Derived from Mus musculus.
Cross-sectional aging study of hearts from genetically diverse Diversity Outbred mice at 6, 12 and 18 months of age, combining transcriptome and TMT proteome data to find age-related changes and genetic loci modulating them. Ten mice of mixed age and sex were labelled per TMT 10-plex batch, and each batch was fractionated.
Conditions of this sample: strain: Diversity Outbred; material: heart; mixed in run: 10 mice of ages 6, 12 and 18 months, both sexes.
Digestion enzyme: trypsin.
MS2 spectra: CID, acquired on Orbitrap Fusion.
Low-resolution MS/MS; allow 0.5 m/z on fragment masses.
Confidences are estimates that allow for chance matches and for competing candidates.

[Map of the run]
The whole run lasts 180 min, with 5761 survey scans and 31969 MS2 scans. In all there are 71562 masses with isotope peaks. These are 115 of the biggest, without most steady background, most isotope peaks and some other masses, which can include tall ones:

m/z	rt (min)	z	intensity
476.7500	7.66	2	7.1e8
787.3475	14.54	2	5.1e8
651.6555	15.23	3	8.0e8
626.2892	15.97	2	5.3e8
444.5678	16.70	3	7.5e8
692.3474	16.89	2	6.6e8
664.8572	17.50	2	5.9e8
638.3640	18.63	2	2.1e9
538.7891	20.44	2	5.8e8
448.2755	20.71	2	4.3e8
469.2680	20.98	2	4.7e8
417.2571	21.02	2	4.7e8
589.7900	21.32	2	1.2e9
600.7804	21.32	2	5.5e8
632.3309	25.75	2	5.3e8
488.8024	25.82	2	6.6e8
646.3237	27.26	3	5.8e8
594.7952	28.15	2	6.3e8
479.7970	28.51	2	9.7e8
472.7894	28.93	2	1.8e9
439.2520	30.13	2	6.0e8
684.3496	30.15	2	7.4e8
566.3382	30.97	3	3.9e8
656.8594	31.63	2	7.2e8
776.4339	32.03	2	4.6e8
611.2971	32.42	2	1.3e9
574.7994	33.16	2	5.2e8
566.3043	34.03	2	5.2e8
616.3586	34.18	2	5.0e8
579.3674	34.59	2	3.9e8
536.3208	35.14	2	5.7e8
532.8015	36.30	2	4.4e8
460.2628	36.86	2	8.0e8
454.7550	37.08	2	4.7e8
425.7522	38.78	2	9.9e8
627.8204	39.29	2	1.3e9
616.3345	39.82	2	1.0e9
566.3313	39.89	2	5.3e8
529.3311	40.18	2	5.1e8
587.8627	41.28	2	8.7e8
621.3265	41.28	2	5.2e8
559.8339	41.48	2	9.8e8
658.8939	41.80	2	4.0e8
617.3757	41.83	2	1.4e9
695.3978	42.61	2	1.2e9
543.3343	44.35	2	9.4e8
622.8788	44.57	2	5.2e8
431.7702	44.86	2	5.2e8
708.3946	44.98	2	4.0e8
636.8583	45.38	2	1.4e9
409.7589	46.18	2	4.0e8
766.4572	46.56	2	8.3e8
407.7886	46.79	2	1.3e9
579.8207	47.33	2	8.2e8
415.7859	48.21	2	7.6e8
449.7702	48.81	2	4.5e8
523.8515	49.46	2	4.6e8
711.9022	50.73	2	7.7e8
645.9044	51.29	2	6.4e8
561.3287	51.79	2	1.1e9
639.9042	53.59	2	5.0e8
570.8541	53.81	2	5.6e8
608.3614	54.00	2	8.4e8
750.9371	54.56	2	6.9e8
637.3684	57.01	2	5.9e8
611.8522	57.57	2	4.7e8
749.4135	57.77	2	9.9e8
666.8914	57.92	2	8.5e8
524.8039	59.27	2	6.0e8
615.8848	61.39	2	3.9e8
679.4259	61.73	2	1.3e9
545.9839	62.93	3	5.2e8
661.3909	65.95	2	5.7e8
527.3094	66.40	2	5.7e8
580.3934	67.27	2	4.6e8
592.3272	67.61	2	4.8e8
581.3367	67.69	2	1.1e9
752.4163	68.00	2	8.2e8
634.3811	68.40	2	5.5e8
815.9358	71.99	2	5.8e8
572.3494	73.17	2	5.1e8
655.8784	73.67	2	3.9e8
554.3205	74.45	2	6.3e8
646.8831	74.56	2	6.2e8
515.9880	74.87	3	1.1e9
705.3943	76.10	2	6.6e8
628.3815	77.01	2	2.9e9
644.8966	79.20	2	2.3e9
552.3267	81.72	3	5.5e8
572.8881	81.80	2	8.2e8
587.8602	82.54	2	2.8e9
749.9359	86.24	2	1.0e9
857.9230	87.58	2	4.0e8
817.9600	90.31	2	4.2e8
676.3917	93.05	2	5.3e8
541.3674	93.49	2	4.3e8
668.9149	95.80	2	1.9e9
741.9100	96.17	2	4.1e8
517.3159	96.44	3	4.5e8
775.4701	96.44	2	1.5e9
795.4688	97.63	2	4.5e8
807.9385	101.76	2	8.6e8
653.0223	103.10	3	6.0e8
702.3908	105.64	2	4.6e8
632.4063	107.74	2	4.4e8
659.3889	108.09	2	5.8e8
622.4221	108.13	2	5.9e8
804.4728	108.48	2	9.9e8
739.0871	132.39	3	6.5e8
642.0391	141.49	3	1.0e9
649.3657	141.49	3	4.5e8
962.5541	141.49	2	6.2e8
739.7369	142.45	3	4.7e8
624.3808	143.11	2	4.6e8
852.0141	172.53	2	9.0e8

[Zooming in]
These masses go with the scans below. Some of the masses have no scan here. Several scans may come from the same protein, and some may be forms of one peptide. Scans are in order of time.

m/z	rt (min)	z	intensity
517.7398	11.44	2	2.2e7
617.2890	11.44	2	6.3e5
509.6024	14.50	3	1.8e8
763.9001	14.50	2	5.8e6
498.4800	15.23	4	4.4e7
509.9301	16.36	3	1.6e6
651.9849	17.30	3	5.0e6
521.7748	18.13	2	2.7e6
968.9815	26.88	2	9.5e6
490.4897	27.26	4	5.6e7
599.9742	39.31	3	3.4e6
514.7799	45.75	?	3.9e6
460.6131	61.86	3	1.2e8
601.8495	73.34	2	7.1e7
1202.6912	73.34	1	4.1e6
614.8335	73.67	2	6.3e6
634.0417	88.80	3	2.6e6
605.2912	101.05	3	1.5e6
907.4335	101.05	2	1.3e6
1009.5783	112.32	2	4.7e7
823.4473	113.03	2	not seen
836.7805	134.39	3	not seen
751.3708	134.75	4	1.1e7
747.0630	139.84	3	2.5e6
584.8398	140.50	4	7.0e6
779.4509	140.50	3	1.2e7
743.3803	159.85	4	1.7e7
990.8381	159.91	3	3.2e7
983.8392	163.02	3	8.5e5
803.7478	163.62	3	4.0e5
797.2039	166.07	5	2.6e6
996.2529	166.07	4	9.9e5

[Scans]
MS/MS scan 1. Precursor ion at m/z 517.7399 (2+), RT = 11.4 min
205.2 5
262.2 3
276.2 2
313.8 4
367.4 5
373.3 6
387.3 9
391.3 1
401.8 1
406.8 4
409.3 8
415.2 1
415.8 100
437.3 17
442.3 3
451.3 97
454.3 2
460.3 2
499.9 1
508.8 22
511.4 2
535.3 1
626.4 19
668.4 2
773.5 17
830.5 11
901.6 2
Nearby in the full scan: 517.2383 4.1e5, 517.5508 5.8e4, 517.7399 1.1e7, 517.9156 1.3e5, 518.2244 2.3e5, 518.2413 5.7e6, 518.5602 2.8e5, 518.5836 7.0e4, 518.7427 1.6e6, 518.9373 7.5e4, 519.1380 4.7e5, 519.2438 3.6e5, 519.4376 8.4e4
Assignments: 205.2 (y2) | 262.2 (y3) | 409.3 (y4) | 668.4 (y7) | 367.4 (b1) | 454.3 (b2) | 511.4 (b3) | 626.4 (b4) | 313.8 (b4²⁺) | 773.5 (b5) | 387.3 (b5²⁺) | 830.5 (b6) | 415.8 (b6²⁺) | 901.6 (b7) | 451.3 (b7²⁺) | 391.3 (y4-H2O) | 437.3 (b2-NH3) | 508.8 (precursor-H2O²⁺)
Top candidate: [+229.1629]-HSGDFGAD
Assignment confidence: 0.99
Source protein: Myoglobin (Mb, P04247)

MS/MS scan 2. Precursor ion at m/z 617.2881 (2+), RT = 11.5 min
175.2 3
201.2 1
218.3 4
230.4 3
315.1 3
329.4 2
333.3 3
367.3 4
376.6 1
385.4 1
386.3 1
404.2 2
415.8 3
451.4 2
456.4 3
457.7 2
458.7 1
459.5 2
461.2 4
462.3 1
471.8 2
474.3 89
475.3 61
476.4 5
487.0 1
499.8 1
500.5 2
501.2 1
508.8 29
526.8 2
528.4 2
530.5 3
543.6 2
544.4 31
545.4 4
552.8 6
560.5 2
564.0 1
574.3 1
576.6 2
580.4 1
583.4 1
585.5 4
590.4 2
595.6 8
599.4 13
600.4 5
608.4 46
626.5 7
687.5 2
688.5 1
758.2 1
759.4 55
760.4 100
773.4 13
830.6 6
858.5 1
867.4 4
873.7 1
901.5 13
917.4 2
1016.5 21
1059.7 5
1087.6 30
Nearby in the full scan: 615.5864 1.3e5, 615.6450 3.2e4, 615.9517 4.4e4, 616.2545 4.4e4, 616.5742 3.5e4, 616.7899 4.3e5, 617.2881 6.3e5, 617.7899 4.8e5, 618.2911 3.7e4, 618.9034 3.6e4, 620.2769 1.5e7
Relative to scan 1, the neutral mass is about 199.10 Da heavier. Recurring here: that scan's b1, b4, b5, b6 and b7. Shifted by that mass: scan 1's y2 to 404.2 (y4 here), y3 to 461.2 (y5 here), y7 to 867.4 (y9 here).
Assignments: 218.3 (y2) | 333.3 (y3) | 404.2 (y4) | 461.2 (y5) | 867.4 (y9) | 367.3 (b1) | 626.5 (b4) | 773.4 (b5) | 830.6 (b6) | 901.5 (b7) | 1016.5 (b8) | 508.8 (b8²⁺) | 1087.6 (b9) | 544.4 (b9²⁺) | 315.1 (y3-H2O) | 1059.7 (a9) | 462.3 (y5 iso1)
Top candidate: [+229.1629]-HSGDFGADAQ
Assignment confidence: 0.99
Source protein: Myoglobin (Mb, P04247)

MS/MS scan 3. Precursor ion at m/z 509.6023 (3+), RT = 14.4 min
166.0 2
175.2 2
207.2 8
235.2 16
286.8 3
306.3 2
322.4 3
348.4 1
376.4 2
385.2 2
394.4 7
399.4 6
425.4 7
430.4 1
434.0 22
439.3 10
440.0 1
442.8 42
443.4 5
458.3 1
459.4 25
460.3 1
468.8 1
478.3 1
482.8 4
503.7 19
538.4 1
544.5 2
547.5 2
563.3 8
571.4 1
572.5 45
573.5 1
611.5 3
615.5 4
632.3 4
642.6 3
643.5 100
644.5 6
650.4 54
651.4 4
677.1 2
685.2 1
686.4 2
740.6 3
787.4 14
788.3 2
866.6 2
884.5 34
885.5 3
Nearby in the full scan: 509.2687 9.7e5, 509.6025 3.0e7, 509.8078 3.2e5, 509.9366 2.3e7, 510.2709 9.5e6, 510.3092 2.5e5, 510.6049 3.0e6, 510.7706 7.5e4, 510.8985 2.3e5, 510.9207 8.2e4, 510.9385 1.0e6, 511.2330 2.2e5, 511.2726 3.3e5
Assignments: 563.3 (y4) | 650.4 (y5) | 787.4 (y6) | 394.4 (y6²⁺) | 884.5 (y7) | 442.8 (y7²⁺) | 459.4 (b2) | 572.5 (b3) | 643.5 (b4) | 740.6 (b5) | 439.3 (b6²⁺) | 482.8 (b7²⁺) | 611.5 (b9²⁺) | 632.3 (y5-H2O) | 385.2 (y6-H2O²⁺) | 866.6 (y7-H2O) | 434.0 (y7-H2O²⁺) | 544.5 (a3) | 615.5 (a4) | 503.7 (precursor-H2O³⁺) | 460.3 (b2 iso1) | 573.5 (b3 iso1) | 644.5 (b4 iso1) | 651.4 (y5 iso1) | 788.3 (y6 iso1) | 885.5 (y7 iso1)
Top candidate: [+229.1629]-TQLAPHSEQMR
Assignment confidence: 0.99
Source protein: Apolipoprotein A-I (Apoa1, Q00623)

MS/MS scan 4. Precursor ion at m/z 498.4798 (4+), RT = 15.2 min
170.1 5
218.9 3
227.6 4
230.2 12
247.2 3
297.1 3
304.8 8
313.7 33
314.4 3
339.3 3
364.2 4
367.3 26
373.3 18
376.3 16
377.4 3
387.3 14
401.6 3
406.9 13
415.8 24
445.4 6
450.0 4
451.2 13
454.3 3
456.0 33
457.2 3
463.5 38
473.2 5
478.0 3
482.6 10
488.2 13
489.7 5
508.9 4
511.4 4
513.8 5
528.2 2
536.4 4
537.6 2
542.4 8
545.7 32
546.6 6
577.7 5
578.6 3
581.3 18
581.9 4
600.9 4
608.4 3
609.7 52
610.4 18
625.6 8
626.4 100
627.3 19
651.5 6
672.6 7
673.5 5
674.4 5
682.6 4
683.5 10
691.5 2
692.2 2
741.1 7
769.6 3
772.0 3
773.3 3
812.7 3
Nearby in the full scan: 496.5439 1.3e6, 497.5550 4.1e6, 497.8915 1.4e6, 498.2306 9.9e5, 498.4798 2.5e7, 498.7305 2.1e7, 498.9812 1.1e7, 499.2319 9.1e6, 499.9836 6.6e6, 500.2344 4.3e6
Assignments: no assignments
Top candidate: no peptide assigned

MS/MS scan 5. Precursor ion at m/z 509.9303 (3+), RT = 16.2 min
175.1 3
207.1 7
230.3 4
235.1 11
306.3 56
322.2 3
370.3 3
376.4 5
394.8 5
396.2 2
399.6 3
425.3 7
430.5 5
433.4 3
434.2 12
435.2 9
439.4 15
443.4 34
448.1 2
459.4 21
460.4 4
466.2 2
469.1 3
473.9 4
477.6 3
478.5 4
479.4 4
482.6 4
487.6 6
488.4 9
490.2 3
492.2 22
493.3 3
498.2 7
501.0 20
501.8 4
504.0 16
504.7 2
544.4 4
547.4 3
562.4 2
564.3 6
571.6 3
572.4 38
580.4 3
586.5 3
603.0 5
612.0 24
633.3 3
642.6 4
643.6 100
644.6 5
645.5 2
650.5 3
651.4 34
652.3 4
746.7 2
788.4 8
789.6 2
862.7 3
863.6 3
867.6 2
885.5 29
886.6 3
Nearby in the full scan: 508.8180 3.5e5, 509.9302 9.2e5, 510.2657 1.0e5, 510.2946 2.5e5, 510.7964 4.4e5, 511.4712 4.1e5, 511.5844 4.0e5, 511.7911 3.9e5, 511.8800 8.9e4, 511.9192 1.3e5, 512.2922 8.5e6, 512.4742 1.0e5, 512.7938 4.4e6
Against scan 3, this peptide measures about 0.98 Da heavier. Shared peaks include that scan's b2, b3, b4, b6²⁺ and y6²⁺.
Assignments: 306.3 (y2) | 564.3 (y4) | 651.4 (y5) | 788.4 (y6) | 394.8 (y6²⁺) | 885.5 (y7) | 443.4 (y7²⁺) | 459.4 (b2) | 572.4 (b3) | 643.6 (b4) | 439.4 (b6²⁺) | 612.0 (b9²⁺) | 434.2 (y7-H2O²⁺) | 504.0 (precursor-H2O³⁺) | 460.4 (b2 iso1) | 644.6 (b4 iso1) | 652.3 (y5 iso1) | 789.6 (y6 iso1) | 886.6 (y7 iso1)
Top candidate: [+229.1629]-TQLAPHSEQ[+0.9840]MR
Assignment confidence: 0.99
Source protein: Apolipoprotein A-I (Apoa1, Q00623)

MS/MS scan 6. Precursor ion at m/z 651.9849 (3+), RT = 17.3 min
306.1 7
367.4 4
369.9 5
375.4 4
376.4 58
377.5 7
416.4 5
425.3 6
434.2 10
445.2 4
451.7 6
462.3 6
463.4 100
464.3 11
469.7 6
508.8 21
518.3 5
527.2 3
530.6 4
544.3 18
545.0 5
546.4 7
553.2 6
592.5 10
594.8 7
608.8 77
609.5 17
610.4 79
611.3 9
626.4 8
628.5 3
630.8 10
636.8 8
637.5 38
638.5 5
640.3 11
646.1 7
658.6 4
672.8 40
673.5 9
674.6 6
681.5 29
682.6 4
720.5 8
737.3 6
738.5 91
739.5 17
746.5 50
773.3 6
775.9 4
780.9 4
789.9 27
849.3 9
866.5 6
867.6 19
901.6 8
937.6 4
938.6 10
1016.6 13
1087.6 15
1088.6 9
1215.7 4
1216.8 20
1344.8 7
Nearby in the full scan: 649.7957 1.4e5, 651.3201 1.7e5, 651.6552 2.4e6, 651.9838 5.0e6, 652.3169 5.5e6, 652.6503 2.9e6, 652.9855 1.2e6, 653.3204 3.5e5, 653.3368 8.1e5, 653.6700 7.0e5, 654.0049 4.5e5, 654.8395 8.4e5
Compared with scan 2, the neutral mass is about 720.37 Da heavier. Recurring here: scan 2's b1, b4, b5, b7, b8, b8²⁺, b9 and b9²⁺. Moved by the same mass: that scan's y2 to 938.6 (y7 here).
Assignments: 376.4 (y1) | 463.4 (y2) | 610.4 (y3) | 681.5 (y4) | 738.5 (y5) | 369.9 (y5²⁺) | 867.6 (y6) | 938.6 (y7) | 367.4 (b1) | 626.4 (b4) | 773.3 (b5) | 901.6 (b7) | 1016.6 (b8) | 508.8 (b8²⁺) | 1087.6 (b9) | 544.3 (b9²⁺) | 1216.8 (b10) | 608.8 (b10²⁺) | 637.5 (b11²⁺) | 1344.8 (b12) | 672.8 (b12²⁺) | 746.5 (b13²⁺) | 789.9 (b14²⁺) | 592.5 (y3-H2O) | 720.5 (y5-H2O) | 628.5 (b11-H2O²⁺) | 780.9 (b14-H2O²⁺) | 377.5 (y1 iso1) | 464.3 (y2 iso1) | 611.3 (y3 iso1) | 682.6 (y4 iso1) | 739.5 (y5 iso1) | 1088.6 (b9 iso1)
Top candidate: [+229.1629]-HSGDFGADAQ[+0.9840]GAM[+15.9949]SK[+229.1629]
Assignment confidence: 0.99
Source protein: Myoglobin (Mb, P04247)

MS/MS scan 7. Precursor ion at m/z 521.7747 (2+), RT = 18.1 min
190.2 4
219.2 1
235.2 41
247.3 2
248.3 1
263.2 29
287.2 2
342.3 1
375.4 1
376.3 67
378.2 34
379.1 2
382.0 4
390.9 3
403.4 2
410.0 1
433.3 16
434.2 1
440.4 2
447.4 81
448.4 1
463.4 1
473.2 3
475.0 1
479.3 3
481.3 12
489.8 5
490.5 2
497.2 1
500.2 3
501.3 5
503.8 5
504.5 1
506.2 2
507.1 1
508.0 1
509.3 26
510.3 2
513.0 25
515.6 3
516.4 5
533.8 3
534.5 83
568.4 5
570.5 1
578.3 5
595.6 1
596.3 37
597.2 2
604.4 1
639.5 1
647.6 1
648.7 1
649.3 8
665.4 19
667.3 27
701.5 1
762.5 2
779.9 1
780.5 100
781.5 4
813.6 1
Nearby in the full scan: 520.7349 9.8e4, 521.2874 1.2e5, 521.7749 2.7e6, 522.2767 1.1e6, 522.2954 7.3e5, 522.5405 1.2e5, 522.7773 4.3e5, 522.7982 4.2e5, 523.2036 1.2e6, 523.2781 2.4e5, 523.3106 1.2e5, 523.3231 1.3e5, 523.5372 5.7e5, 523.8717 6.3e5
Assignments: 376.3 (y1) | 447.4 (y2) | 534.5 (y3) | 665.4 (y4) | 780.5 (y5) | 390.9 (y5²⁺) | 440.4 (y6²⁺) | 263.2 (b2) | 378.2 (b3) | 509.3 (b4) | 596.3 (b5) | 667.3 (b6) | 516.4 (y3-H2O) | 762.5 (y5-H2O) | 578.3 (b5-H2O) | 649.3 (b6-H2O) | 235.2 (a2) | 481.3 (a4) | 568.4 (a5) | 513.0 (precursor-H2O²⁺) | 379.1 (b3 iso1) | 448.4 (y2 iso1) | 510.3 (b4 iso1) | 597.2 (b5 iso1) | 781.5 (y5 iso1)
Top candidate: YVDMSAK[+229.1629]
Assignment confidence: 0.99
Source protein: ATP synthase peripheral stalk subunit OSCP, mitochondrial (Atp5po, Q9DB20)

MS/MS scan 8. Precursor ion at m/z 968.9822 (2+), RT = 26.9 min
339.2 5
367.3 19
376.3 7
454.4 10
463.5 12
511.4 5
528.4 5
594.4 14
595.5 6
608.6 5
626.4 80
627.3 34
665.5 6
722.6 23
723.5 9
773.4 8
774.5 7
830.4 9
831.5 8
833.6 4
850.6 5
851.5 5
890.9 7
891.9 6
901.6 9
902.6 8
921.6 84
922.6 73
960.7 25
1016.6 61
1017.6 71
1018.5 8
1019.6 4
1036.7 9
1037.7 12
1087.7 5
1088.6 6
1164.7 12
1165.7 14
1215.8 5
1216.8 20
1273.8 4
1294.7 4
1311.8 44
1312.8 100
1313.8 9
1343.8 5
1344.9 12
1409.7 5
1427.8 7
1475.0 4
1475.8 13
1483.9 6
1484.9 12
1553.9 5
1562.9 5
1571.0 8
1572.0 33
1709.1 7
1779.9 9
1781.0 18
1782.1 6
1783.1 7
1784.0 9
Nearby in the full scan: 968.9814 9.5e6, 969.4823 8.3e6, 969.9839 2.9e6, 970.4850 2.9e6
Relative to scan 2, the neutral mass is about 703.39 Da heavier. Shared peaks include scan 2's b1, b4, b5, b6, b7, b8 and b9. Moved by the same mass: scan 2's y2 to 921.6 (y7 here), y3 to 1036.7 (y8 here), y5 to 1164.7 (y10 here), y9 to 1571.0 (y14 here).
Assignments: 376.3 (y1) | 463.5 (y2) | 594.4 (y3) | 665.5 (y4) | 722.6 (y5) | 850.6 (y6) | 921.6 (y7) | 1036.7 (y8) | 1164.7 (y10) | 1311.8 (y11) | 1483.9 (y13) | 1571.0 (y14) | 367.3 (b1) | 454.4 (b2) | 511.4 (b3) | 626.4 (b4) | 773.4 (b5) | 830.4 (b6) | 901.6 (b7) | 1016.6 (b8) | 1087.7 (b9) | 1215.8 (b10) | 1343.8 (b12) | 1475.0 (b13) | 833.6 (y6-NH3) | 1294.7 (y11-NH3) | 1409.7 (y12-NH3) | 1553.9 (y14-NH3) | 339.2 (a1) | 595.5 (y3 iso1) | 627.3 (b4 iso1) | 723.5 (y5 iso1)
Top candidate: [+229.1629]-HSGDFGADAQGAMSK[+229.1629]
Assignment confidence: 0.99
Source protein: Myoglobin (Mb, P04247)

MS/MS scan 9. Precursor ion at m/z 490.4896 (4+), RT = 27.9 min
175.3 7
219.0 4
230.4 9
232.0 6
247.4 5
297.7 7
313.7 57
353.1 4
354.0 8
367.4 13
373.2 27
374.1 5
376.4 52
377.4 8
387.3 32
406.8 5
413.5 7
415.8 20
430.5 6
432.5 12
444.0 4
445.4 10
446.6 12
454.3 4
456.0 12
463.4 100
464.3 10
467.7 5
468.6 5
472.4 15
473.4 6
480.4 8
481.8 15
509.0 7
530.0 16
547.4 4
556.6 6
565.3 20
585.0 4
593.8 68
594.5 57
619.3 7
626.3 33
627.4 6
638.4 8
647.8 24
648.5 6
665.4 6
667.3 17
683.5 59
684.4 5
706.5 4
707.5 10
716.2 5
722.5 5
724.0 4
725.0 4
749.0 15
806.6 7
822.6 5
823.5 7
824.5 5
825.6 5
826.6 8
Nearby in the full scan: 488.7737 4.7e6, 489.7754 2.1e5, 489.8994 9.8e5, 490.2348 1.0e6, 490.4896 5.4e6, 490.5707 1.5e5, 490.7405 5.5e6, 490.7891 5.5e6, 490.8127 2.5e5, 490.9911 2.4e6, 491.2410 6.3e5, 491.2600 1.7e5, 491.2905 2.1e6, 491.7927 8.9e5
Assignments: no assignments
Top candidate: no confident match

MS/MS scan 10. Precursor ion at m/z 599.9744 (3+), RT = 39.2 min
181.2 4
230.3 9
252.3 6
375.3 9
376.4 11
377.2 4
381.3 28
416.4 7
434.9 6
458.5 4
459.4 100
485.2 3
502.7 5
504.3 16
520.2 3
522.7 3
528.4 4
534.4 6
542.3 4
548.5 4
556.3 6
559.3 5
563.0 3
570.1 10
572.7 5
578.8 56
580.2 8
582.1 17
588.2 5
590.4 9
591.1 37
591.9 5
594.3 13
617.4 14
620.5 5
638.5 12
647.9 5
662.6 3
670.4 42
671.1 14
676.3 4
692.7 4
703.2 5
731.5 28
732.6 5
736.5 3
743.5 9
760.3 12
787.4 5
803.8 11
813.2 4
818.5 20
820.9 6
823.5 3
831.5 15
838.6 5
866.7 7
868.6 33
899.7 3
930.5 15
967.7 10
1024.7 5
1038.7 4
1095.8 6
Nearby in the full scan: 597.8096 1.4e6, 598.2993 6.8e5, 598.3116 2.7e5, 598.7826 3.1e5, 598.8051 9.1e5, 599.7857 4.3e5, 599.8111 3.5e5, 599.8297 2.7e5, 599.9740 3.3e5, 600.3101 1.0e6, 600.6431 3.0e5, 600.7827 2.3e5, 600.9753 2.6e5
Assignments: 375.3 (y3) | 504.3 (y4) | 617.4 (y5) | 731.5 (y6) | 868.6 (y7) | 434.9 (y7²⁺) | 967.7 (y8) | 1038.7 (y9) | 1095.8 (y10) | 548.5 (y10²⁺) | 670.4 (y12²⁺) | 459.4 (b2) | 230.3 (b2²⁺) | 556.3 (b3) | 760.3 (b5) | 831.5 (b6) | 930.5 (b7) | 534.4 (b8²⁺) | 591.1 (b9²⁺) | 647.9 (b10²⁺) | 743.5 (b5-NH3) | 803.8 (b13-H2O²⁺) | 528.4 (a3) | 594.3 (precursor-H2O³⁺) | 732.6 (y6 iso1)
Top candidate: [+229.1629]-NDPM[+15.9949]GAVHNIESLR
Assignment confidence: 0.99
Source protein: Mitochondrial chaperone BCS1 (Bcs1l, Q9CZP5)

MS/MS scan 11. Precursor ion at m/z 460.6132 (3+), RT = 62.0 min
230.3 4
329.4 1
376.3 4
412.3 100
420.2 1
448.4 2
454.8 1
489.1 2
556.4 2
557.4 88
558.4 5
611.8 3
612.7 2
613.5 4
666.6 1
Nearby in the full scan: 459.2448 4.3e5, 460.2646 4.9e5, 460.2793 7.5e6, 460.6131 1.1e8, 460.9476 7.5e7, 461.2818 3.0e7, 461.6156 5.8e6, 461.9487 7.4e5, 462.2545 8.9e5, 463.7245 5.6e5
Assignments: no assignments
Top candidate: not identified

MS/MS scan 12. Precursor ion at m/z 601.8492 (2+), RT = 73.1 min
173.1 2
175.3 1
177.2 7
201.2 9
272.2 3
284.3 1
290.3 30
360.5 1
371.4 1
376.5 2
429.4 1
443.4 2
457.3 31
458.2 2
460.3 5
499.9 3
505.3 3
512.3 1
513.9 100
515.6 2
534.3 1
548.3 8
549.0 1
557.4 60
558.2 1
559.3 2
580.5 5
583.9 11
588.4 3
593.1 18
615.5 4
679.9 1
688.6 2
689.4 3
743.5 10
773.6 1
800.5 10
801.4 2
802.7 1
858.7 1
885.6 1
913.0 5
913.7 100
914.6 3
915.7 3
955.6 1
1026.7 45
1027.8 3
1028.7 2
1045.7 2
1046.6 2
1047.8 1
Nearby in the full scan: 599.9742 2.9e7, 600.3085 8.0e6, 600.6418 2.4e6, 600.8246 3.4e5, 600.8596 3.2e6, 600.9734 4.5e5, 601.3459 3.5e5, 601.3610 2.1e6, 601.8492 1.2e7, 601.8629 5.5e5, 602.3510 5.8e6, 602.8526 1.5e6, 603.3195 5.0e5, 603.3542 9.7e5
Assignments: 177.2 (y2) | 290.3 (y3) | 460.3 (y5) | 588.4 (y6) | 689.4 (y7) | 615.5 (b4) | 743.5 (b5) | 800.5 (b6) | 913.7 (b7) | 1026.7 (b8) | 272.2 (y3-H2O) | 443.4 (y5-NH3) | 593.1 (precursor-H2O²⁺) | 801.4 (b6 iso1) | 914.6 (b7 iso1) | 1027.8 (b8 iso1)
Top candidate: [+229.1629]-LGNTQGIISA
Assignment confidence: 0.99
Source protein: ATP synthase peripheral stalk subunit OSCP, mitochondrial (Atp5po, Q9DB20)

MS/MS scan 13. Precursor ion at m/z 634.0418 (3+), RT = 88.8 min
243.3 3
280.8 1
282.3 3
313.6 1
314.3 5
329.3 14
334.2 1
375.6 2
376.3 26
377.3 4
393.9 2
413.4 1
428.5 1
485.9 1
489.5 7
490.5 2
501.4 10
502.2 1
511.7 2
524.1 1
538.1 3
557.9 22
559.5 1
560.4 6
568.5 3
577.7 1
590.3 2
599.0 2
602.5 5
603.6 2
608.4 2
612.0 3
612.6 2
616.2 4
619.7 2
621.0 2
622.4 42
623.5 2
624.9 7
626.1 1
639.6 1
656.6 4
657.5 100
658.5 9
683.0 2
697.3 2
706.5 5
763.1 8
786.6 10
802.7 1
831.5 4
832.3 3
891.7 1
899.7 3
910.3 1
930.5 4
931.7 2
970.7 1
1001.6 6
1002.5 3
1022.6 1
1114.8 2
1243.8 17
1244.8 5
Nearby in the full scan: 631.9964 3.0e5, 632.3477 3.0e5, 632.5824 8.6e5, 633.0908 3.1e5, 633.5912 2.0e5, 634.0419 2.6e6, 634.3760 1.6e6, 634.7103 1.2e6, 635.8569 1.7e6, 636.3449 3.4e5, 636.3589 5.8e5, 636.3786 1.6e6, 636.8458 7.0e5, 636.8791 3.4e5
Assignments: 376.3 (y1) | 489.5 (y2) | 560.4 (y3) | 657.5 (y4) | 329.3 (y4²⁺) | 786.6 (y5) | 393.9 (y5²⁺) | 899.7 (y6) | 970.7 (y7) | 501.4 (b3) | 602.5 (b4) | 831.5 (b6) | 930.5 (b7) | 1001.6 (b8) | 1114.8 (b9) | 557.9 (b9²⁺) | 1243.8 (b10) | 622.4 (b10²⁺) | 706.5 (b12²⁺) | 763.1 (b13²⁺) | 377.3 (y1 iso1) | 490.5 (y2 iso1) | 502.2 (b3 iso1) | 603.6 (b4 iso1) | 658.5 (y4 iso1) | 1002.5 (b8 iso1) | 1244.8 (b10 iso1)
Top candidate: [+229.1629]-GDVTTQVALQ[+0.9840]PALK[+229.1629]
Assignment confidence: 0.99
Source protein: Superoxide dismutase [Mn], mitochondrial (Sod2, P09671)

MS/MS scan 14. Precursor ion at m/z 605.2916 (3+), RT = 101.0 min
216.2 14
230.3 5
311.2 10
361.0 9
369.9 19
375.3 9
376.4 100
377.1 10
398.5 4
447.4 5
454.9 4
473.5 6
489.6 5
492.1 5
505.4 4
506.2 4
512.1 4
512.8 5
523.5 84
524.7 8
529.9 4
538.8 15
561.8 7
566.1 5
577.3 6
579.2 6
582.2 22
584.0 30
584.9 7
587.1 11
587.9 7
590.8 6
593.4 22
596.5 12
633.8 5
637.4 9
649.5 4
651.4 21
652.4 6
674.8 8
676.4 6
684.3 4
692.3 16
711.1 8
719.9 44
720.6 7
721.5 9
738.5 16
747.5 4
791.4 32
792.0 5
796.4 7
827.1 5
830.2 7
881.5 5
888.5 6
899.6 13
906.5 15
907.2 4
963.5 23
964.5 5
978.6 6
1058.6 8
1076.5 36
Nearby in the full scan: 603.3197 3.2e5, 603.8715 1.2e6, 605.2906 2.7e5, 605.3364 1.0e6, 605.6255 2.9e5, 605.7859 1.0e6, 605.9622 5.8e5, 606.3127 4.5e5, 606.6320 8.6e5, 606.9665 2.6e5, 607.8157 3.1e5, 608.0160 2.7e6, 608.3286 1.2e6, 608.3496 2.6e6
Assignments: 376.4 (y1) | 523.5 (y2) | 651.4 (y3) | 738.5 (y4) | 369.9 (y4²⁺) | 454.9 (y6²⁺) | 561.8 (y8²⁺) | 506.2 (b4) | 692.3 (b5) | 791.4 (b6) | 906.5 (b7) | 963.5 (b8) | 1076.5 (b9) | 538.8 (b9²⁺) | 582.2 (b10²⁺) | 719.9 (b12²⁺) | 505.4 (y2-H2O) | 721.5 (y4-NH3) | 1058.6 (b9-H2O) | 637.4 (b11-H2O²⁺) | 711.1 (b12-H2O²⁺) | 652.4 (y3 iso1) | 964.5 (b8 iso1)
Top candidate: TC[+57.0215]EDWVDGISQFK[+229.1629]
Assignment confidence: 0.99
Source protein: Serine hydrolase BPHL (Bphl, Q8R164)

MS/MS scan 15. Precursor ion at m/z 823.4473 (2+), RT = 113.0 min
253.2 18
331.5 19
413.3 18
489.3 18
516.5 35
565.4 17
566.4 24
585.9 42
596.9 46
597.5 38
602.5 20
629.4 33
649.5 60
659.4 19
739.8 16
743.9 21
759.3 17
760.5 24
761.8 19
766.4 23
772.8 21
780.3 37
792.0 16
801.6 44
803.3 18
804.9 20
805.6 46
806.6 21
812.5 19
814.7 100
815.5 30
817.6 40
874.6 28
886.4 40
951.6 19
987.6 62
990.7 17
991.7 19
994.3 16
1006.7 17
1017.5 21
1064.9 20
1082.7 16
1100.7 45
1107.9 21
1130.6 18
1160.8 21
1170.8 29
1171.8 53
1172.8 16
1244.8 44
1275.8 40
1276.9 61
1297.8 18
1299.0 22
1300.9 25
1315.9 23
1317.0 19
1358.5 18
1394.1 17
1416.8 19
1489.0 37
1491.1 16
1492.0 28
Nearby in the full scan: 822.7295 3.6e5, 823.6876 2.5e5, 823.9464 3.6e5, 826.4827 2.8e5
Assignments: 659.4 (y6) | 772.8 (y7) | 886.4 (y8) | 1017.5 (y9) | 1130.6 (y10) | 1244.8 (y11) | 1315.9 (y12) | 331.5 (b1) | 516.5 (b3) | 629.4 (b4) | 760.5 (b5) | 874.6 (b6) | 987.6 (b7) | 1100.7 (b8) | 1171.8 (b9) | 1300.9 (b10) | 1297.8 (y12-H2O) | 1082.7 (b8-H2O) | 814.7 (precursor-H2O²⁺) | 1172.8 (b9 iso1) | 1317.0 (y12 iso1)
Top candidate: [+229.1629]-TANLMNLLAENGR
Assignment confidence: 0.99
Source protein: ATP synthase peripheral stalk subunit OSCP, mitochondrial (Atp5po, Q9DB20)

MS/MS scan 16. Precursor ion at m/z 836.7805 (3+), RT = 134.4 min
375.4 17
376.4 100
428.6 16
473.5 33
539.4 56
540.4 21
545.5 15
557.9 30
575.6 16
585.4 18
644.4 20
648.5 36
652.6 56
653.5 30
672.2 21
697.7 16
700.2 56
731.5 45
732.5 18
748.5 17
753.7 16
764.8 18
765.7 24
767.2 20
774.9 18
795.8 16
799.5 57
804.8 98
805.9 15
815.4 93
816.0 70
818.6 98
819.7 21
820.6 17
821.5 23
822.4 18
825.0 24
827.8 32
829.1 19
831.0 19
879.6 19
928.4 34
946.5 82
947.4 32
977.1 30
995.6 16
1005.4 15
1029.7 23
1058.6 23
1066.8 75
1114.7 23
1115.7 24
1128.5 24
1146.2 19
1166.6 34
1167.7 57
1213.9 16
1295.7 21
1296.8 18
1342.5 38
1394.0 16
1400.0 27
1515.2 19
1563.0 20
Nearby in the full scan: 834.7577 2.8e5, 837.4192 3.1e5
Assignments: 376.4 (y1) | 539.4 (y2) | 652.6 (y3) | 799.5 (y4) | 946.5 (y5) | 1166.6 (y7) | 697.7 (y9²⁺) | 731.5 (b5) | 818.6 (b6) | 1114.7 (b9) | 557.9 (b9²⁺) | 700.2 (b12²⁺) | 928.4 (b15²⁺) | 1066.8 (b17²⁺) | 540.4 (y2 iso1) | 653.5 (y3 iso1) | 732.5 (b5 iso1) | 819.7 (b6 iso1) | 947.4 (y5 iso1)
Top candidate: [+229.1629]-ATSEISPAQVQGYFM[+15.9949]LYK[+229.1629] with an M+1 precursor
Assignment confidence: 0.95
Source protein: Mitochondrial chaperone BCS1 (Bcs1l, Q9CZP5)

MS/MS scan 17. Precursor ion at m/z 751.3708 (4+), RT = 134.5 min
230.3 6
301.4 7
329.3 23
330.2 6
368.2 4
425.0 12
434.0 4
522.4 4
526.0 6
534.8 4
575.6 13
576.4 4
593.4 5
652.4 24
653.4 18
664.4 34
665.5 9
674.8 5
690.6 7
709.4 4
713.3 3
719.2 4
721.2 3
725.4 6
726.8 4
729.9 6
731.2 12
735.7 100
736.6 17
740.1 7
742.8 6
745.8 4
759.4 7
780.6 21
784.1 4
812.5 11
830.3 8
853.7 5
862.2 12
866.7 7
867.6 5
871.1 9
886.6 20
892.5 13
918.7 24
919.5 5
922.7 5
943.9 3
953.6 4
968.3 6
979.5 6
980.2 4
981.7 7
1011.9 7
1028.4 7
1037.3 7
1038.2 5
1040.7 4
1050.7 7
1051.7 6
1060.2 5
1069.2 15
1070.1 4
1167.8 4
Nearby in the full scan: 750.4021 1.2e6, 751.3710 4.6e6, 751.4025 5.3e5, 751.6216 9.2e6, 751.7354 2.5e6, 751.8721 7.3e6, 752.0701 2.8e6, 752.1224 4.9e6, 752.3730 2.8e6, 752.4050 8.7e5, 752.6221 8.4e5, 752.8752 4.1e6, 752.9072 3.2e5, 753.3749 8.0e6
Assignments: no assignments
Top candidate: none found

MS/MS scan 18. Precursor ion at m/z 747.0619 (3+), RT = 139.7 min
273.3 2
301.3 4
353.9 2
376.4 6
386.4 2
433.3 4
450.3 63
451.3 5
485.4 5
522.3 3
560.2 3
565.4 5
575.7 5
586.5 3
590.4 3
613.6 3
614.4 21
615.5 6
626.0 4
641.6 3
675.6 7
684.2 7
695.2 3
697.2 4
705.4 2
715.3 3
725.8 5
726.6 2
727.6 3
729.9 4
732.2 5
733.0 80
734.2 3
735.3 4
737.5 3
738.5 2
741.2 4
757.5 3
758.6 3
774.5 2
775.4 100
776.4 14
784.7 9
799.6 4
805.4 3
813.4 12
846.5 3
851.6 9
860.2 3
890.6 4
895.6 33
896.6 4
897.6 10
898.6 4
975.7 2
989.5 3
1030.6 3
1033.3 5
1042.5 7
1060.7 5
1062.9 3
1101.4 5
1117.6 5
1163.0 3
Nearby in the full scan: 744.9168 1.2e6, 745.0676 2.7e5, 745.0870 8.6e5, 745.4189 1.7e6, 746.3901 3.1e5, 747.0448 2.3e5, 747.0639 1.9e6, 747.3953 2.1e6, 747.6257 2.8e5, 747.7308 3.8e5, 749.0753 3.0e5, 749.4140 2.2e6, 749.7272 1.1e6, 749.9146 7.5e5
Assignments: no assignments
Top candidate: none found

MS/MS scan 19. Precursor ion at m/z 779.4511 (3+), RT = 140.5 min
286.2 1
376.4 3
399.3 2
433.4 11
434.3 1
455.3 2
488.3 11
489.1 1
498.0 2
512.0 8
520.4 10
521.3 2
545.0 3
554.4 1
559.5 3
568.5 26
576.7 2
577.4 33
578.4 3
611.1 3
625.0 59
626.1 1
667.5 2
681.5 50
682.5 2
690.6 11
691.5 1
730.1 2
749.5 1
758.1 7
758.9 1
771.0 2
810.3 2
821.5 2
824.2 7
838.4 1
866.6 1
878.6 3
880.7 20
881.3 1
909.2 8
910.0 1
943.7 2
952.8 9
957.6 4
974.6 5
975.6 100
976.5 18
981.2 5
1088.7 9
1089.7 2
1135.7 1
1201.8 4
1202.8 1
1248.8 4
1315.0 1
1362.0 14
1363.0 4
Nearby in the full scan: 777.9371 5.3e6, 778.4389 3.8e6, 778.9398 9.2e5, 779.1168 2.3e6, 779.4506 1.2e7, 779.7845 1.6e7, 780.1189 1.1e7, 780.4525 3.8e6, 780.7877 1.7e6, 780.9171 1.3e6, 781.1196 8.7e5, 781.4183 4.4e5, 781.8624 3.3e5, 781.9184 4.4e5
Assignments: 376.4 (y1) | 433.4 (y2) | 520.4 (y3) | 577.4 (y4) | 690.6 (y5) | 878.6 (y7) | 975.6 (y8) | 488.3 (y8²⁺) | 1088.7 (y9) | 545.0 (y9²⁺) | 1201.8 (y10) | 455.3 (b7²⁺) | 512.0 (b8²⁺) | 1135.7 (b9) | 568.5 (b9²⁺) | 1248.8 (b10) | 625.0 (b10²⁺) | 1362.0 (b11) | 681.5 (b11²⁺) | 824.2 (b14²⁺) | 880.7 (b15²⁺) | 909.2 (b16²⁺) | 952.8 (b17²⁺) | 981.2 (b18²⁺) | 957.6 (y8-H2O) | 943.7 (b17-H2O²⁺) | 434.3 (y2 iso1) | 521.3 (y3 iso1) | 578.4 (y4 iso1) | 691.5 (y5 iso1) | 976.5 (y8 iso1) | 1089.7 (y9 iso1) | 1202.8 (y10 iso1) | 1363.0 (b11 iso1)
Top candidate: [+229.1629]-VGEGEHAILLLPGMLGSGK[+229.1629]
Assignment confidence: 0.99
Source protein: Serine hydrolase BPHL (Bphl, Q8R164)

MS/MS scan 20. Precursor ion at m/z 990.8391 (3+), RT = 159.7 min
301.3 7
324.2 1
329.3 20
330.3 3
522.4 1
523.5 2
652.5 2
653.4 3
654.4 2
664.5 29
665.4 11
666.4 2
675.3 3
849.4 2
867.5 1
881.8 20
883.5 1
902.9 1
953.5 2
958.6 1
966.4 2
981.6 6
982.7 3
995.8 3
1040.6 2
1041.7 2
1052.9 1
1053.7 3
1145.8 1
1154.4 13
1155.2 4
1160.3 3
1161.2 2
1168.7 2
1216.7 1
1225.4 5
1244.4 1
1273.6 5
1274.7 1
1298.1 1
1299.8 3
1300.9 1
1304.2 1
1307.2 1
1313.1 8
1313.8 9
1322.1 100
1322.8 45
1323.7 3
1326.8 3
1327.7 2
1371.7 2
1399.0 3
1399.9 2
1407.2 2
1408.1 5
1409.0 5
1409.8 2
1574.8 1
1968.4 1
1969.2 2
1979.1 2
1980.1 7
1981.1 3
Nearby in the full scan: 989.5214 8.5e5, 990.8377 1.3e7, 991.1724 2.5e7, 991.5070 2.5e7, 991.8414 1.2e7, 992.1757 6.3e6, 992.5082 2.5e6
Assignments: 664.5 (y6) | 1040.6 (y10) | 1299.8 (y12) | 1160.3 (y22²⁺) | 1273.6 (y24²⁺) | 1322.1 (y25²⁺) | 329.3 (b1) | 652.5 (b4) | 1154.4 (b20²⁺) | 301.3 (a1) | 1313.1 (y25-H2O²⁺ or y25-NH3²⁺) | 665.4 (y6 iso1) | 1300.9 (y12 iso1)
Top candidate: [+229.1629]-VPPETIDSVIVGNVMQSSSDAAYLAR and a sodium ion in place of a proton (+21.982 Da), position not fixed by the fragments
Assignment confidence: 0.90
Source protein: 3-ketoacyl-CoA thiolase, mitochondrial (Acaa2, Q8BWT1)

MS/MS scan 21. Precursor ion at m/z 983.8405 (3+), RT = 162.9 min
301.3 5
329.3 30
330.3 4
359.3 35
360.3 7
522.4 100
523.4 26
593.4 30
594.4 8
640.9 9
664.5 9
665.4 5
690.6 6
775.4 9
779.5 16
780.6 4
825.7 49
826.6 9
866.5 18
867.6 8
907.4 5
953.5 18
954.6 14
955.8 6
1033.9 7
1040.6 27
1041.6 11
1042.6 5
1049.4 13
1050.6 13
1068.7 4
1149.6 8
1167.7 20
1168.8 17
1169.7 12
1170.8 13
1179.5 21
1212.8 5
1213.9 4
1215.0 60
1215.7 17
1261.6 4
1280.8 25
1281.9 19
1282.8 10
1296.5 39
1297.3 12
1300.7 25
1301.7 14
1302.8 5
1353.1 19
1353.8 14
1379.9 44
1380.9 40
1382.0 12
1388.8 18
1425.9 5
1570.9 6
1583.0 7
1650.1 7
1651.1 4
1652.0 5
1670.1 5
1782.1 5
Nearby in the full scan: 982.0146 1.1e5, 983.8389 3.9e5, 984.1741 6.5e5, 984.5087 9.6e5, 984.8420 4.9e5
Compared with scan 20, the neutral mass is about 21.00 Da lighter. Recurring here: that scan's b1, y6 and y10.
Assignments: 359.3 (y3) | 522.4 (y4) | 593.4 (y5) | 664.5 (y6) | 779.5 (y7) | 866.5 (y8) | 953.5 (y9) | 1040.6 (y10) | 1300.7 (y12) | 1570.9 (y15) | 1670.1 (y16) | 329.3 (b1) | 1068.7 (b8) | 1167.7 (b9) | 1280.8 (b10) | 1379.9 (b11) | 690.6 (b11²⁺) | 1650.1 (b14) | 825.7 (b14²⁺) | 955.8 (b16²⁺) | 1179.5 (b21²⁺) | 1215.0 (b22²⁺) | 1296.5 (b23²⁺) | 1353.1 (b24²⁺) | 301.3 (a1) | 1149.6 (y22²⁺ or b9-H2O) | 360.3 (y3 iso1) | 594.4 (y5 iso1) | 665.4 (y6 iso1) | 780.6 (y7 iso1) | 867.6 (y8 iso1) | 954.6 (y9 iso1) | 1041.6 (y10 iso1) | 1168.8 (b9 iso1) | 1281.9 (b10 iso1) | 1301.7 (y12 iso1) | 1380.9 (b11 iso1) | 1651.1 (b14 iso1)
Top candidate: [+229.1629]-VPPETIDSVIVGNVMQ[+0.9840]SSSDAAYLAR
Assignment confidence: 0.65
Other possibilities: [+229.1629]-VPPETIDSVIVGN[+0.9840]VMQSSSDAAYLAR, probability 0.25
Source protein: 3-ketoacyl-CoA thiolase, mitochondrial (Acaa2, Q8BWT1)

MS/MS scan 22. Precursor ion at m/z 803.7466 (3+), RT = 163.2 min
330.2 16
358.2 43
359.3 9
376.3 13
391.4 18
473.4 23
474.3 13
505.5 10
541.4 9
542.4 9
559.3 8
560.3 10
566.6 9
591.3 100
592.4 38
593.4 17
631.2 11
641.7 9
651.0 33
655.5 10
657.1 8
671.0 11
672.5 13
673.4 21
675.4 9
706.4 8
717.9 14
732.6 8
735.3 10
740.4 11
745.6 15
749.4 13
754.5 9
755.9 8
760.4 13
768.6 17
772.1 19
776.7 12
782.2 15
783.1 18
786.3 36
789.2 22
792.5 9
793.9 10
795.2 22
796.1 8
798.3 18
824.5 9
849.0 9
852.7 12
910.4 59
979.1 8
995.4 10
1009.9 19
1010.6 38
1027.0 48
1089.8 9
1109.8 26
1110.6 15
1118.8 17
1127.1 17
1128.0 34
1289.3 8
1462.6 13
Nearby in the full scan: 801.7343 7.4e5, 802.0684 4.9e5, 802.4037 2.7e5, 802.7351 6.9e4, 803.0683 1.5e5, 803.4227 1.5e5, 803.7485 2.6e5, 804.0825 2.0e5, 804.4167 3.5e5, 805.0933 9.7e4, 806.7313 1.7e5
Assignments: 391.4 (y3) | 591.3 (y5) | 706.4 (y6) | 651.0 (y12²⁺) | 1027.0 (y19²⁺) | 358.2 (b1) | 655.5 (b4) | 768.6 (b5) | 1109.8 (b8) | 760.4 (b12²⁺) | 852.7 (b14²⁺) | 910.4 (b15²⁺) | 330.2 (a1) | 359.3 (b1 iso1) | 592.4 (y5 iso1) | 1110.6 (b8 iso1)
Top candidate: [+229.1629]-QPTVLILDEATSALDAESER and a sodium ion in place of a proton (+21.982 Da), position not fixed by the fragments
Assignment confidence: 0.40
Other possibilities: anything else, probability 0.60
Source protein: Mitochondrial potassium channel ATP-binding subunit (Abcb8, Q9CXJ4), if the peptide is right

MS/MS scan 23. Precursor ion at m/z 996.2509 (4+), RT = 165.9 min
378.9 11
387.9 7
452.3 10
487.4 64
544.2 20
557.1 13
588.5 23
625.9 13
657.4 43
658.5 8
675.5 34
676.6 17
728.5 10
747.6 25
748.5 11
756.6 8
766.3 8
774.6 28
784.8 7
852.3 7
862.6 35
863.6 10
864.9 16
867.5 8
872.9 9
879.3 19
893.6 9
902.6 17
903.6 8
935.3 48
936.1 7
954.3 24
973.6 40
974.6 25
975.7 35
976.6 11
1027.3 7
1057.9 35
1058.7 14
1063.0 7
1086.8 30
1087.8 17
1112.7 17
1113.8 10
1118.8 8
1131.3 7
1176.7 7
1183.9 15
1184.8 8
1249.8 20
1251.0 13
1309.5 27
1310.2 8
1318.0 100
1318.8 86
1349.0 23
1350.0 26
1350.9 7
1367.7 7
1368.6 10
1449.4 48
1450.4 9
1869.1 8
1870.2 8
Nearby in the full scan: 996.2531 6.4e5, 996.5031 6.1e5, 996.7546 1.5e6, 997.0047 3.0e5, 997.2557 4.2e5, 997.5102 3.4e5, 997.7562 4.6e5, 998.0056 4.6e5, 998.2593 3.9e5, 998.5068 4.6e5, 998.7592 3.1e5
Assignments: 747.6 (y7) | 862.6 (y8) | 975.7 (y9) | 1112.7 (y10) | 557.1 (y10²⁺) | 1183.9 (y11) | 1869.1 (y18) | 935.3 (y18²⁺) | 1118.8 (y21²⁺) | 784.8 (y22³⁺) | 487.4 (b3) | 588.5 (b4) | 675.5 (b5) | 774.6 (b6) | 387.9 (b6²⁺) | 902.6 (b7) | 973.6 (b8) | 1086.8 (b9) | 544.2 (b9²⁺) | 1249.8 (b10) | 1349.0 (b11) | 1057.9 (b18²⁺) | 657.4 (b5-H2O) | 756.6 (b6-H2O) | 1318.0 (y25²⁺ or b24-H2O²⁺) | 748.5 (y7 iso1) | 863.6 (y8 iso1) | 903.6 (b7 iso1) | 974.6 (b8 iso1) | 976.6 (y9 iso1) | 1087.8 (b9 iso1) | 1113.8 (y10 iso1) | 1184.8 (y11 iso1) | 1251.0 (b10 iso1) | 1870.2 (y18 iso1)
Top candidate: [+229.1629]-GSITSVQAIYVPADDLTDPAPATTFAHLDATTVLSR with a calcium ion in place of two protons (+37.947 Da); the site is not settled
Assignment confidence: 0.90
Source protein: ATP synthase F(1) complex catalytic subunit beta, mitochondrial (Atp5f1b, P56480)

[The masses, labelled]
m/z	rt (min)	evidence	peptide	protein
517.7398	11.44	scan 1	[+229.1629]-HSGDFGAD	Mb
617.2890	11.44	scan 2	[+229.1629]-HSGDFGADAQ	Mb
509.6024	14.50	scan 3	[+229.1629]-TQLAPHSEQMR	Apoa1
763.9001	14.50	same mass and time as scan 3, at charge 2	[+229.1629]-TQLAPHSEQMR	Apoa1
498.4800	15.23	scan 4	no label	-
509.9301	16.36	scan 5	[+229.1629]-TQLAPHSEQ[+0.9840]MR	Apoa1
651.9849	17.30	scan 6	[+229.1629]-HSGDFGADAQ[+0.9840]GAM[+15.9949]SK[+229.1629]	Mb
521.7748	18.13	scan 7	YVDMSAK[+229.1629]	Atp5po
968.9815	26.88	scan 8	[+229.1629]-HSGDFGADAQGAMSK[+229.1629]	Mb
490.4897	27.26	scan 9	no label	-
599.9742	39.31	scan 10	[+229.1629]-NDPM[+15.9949]GAVHNIESLR	Bcs1l
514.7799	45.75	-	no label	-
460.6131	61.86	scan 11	no label	-
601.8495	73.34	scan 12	[+229.1629]-LGNTQGIISA	Atp5po
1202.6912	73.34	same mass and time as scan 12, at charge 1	[+229.1629]-LGNTQGIISA	Atp5po
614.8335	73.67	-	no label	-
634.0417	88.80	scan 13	[+229.1629]-GDVTTQVALQ[+0.9840]PALK[+229.1629]	Sod2
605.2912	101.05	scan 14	TC[+57.0215]EDWVDGISQFK[+229.1629]	Bphl
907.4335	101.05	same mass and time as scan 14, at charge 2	TC[+57.0215]EDWVDGISQFK[+229.1629]	Bphl
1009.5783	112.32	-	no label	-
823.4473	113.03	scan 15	[+229.1629]-TANLMNLLAENGR	Atp5po
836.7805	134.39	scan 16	[+229.1629]-ATSEISPAQVQGYFM[+15.9949]LYK[+229.1629] with an M+1 precursor	Bcs1l
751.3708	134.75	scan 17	no label	-
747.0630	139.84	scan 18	no label	-
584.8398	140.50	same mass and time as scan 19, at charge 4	[+229.1629]-VGEGEHAILLLPGMLGSGK[+229.1629]	Bphl
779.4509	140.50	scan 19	[+229.1629]-VGEGEHAILLLPGMLGSGK[+229.1629]	Bphl
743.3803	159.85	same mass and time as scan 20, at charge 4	[+229.1629]-VPPETIDSVIVGNVMQSSSDAAYLAR with a sodium ion in place of a proton (+21.982 Da) (unlocalised)	Acaa2
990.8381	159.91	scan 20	[+229.1629]-VPPETIDSVIVGNVMQSSSDAAYLAR + a sodium ion in place of a proton (+21.982 Da) (site open)	Acaa2
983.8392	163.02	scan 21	[+229.1629]-VPPETIDSVIVGNVMQ[+0.9840]SSSDAAYLAR (site uncertain)	Acaa2
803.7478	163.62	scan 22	[+229.1629]-QPTVLILDEATSALDAESER and a sodium ion in place of a proton (+21.982 Da), position not fixed by the fragments (only a guess)	Abcb8, if the peptide is right
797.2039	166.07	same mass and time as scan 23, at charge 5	[+229.1629]-GSITSVQAIYVPADDLTDPAPATTFAHLDATTVLSR and a calcium ion in place of two protons (+37.947 Da), position not fixed by the fragments	Atp5f1b
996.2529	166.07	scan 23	[+229.1629]-GSITSVQAIYVPADDLTDPAPATTFAHLDATTVLSR and a calcium ion in place of two protons (+37.947 Da), position not fixed by the fragments	Atp5f1b

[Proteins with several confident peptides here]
- Scans 1, 2, 6 and 8: 3 peptides of Myoglobin (Mb, P04247). These scans cover residues 120-134 of its 154 residues.
- Scans 7, 12 and 15: 3 peptides of ATP synthase peripheral stalk subunit OSCP, mitochondrial (Atp5po, Q9DB20). These scans cover residues 105-127 and 193-199 of its 213 residues.
- Scans 10 and 16: 2 peptides of Mitochondrial chaperone BCS1 (Bcs1l, Q9CZP5). These scans cover residues 387-418 of its 418 residues.
- Scans 14 and 19: 2 peptides of Serine hydrolase BPHL (Bphl, Q8R164). These scans cover residues 56-74 and 205-217 of its 291 residues.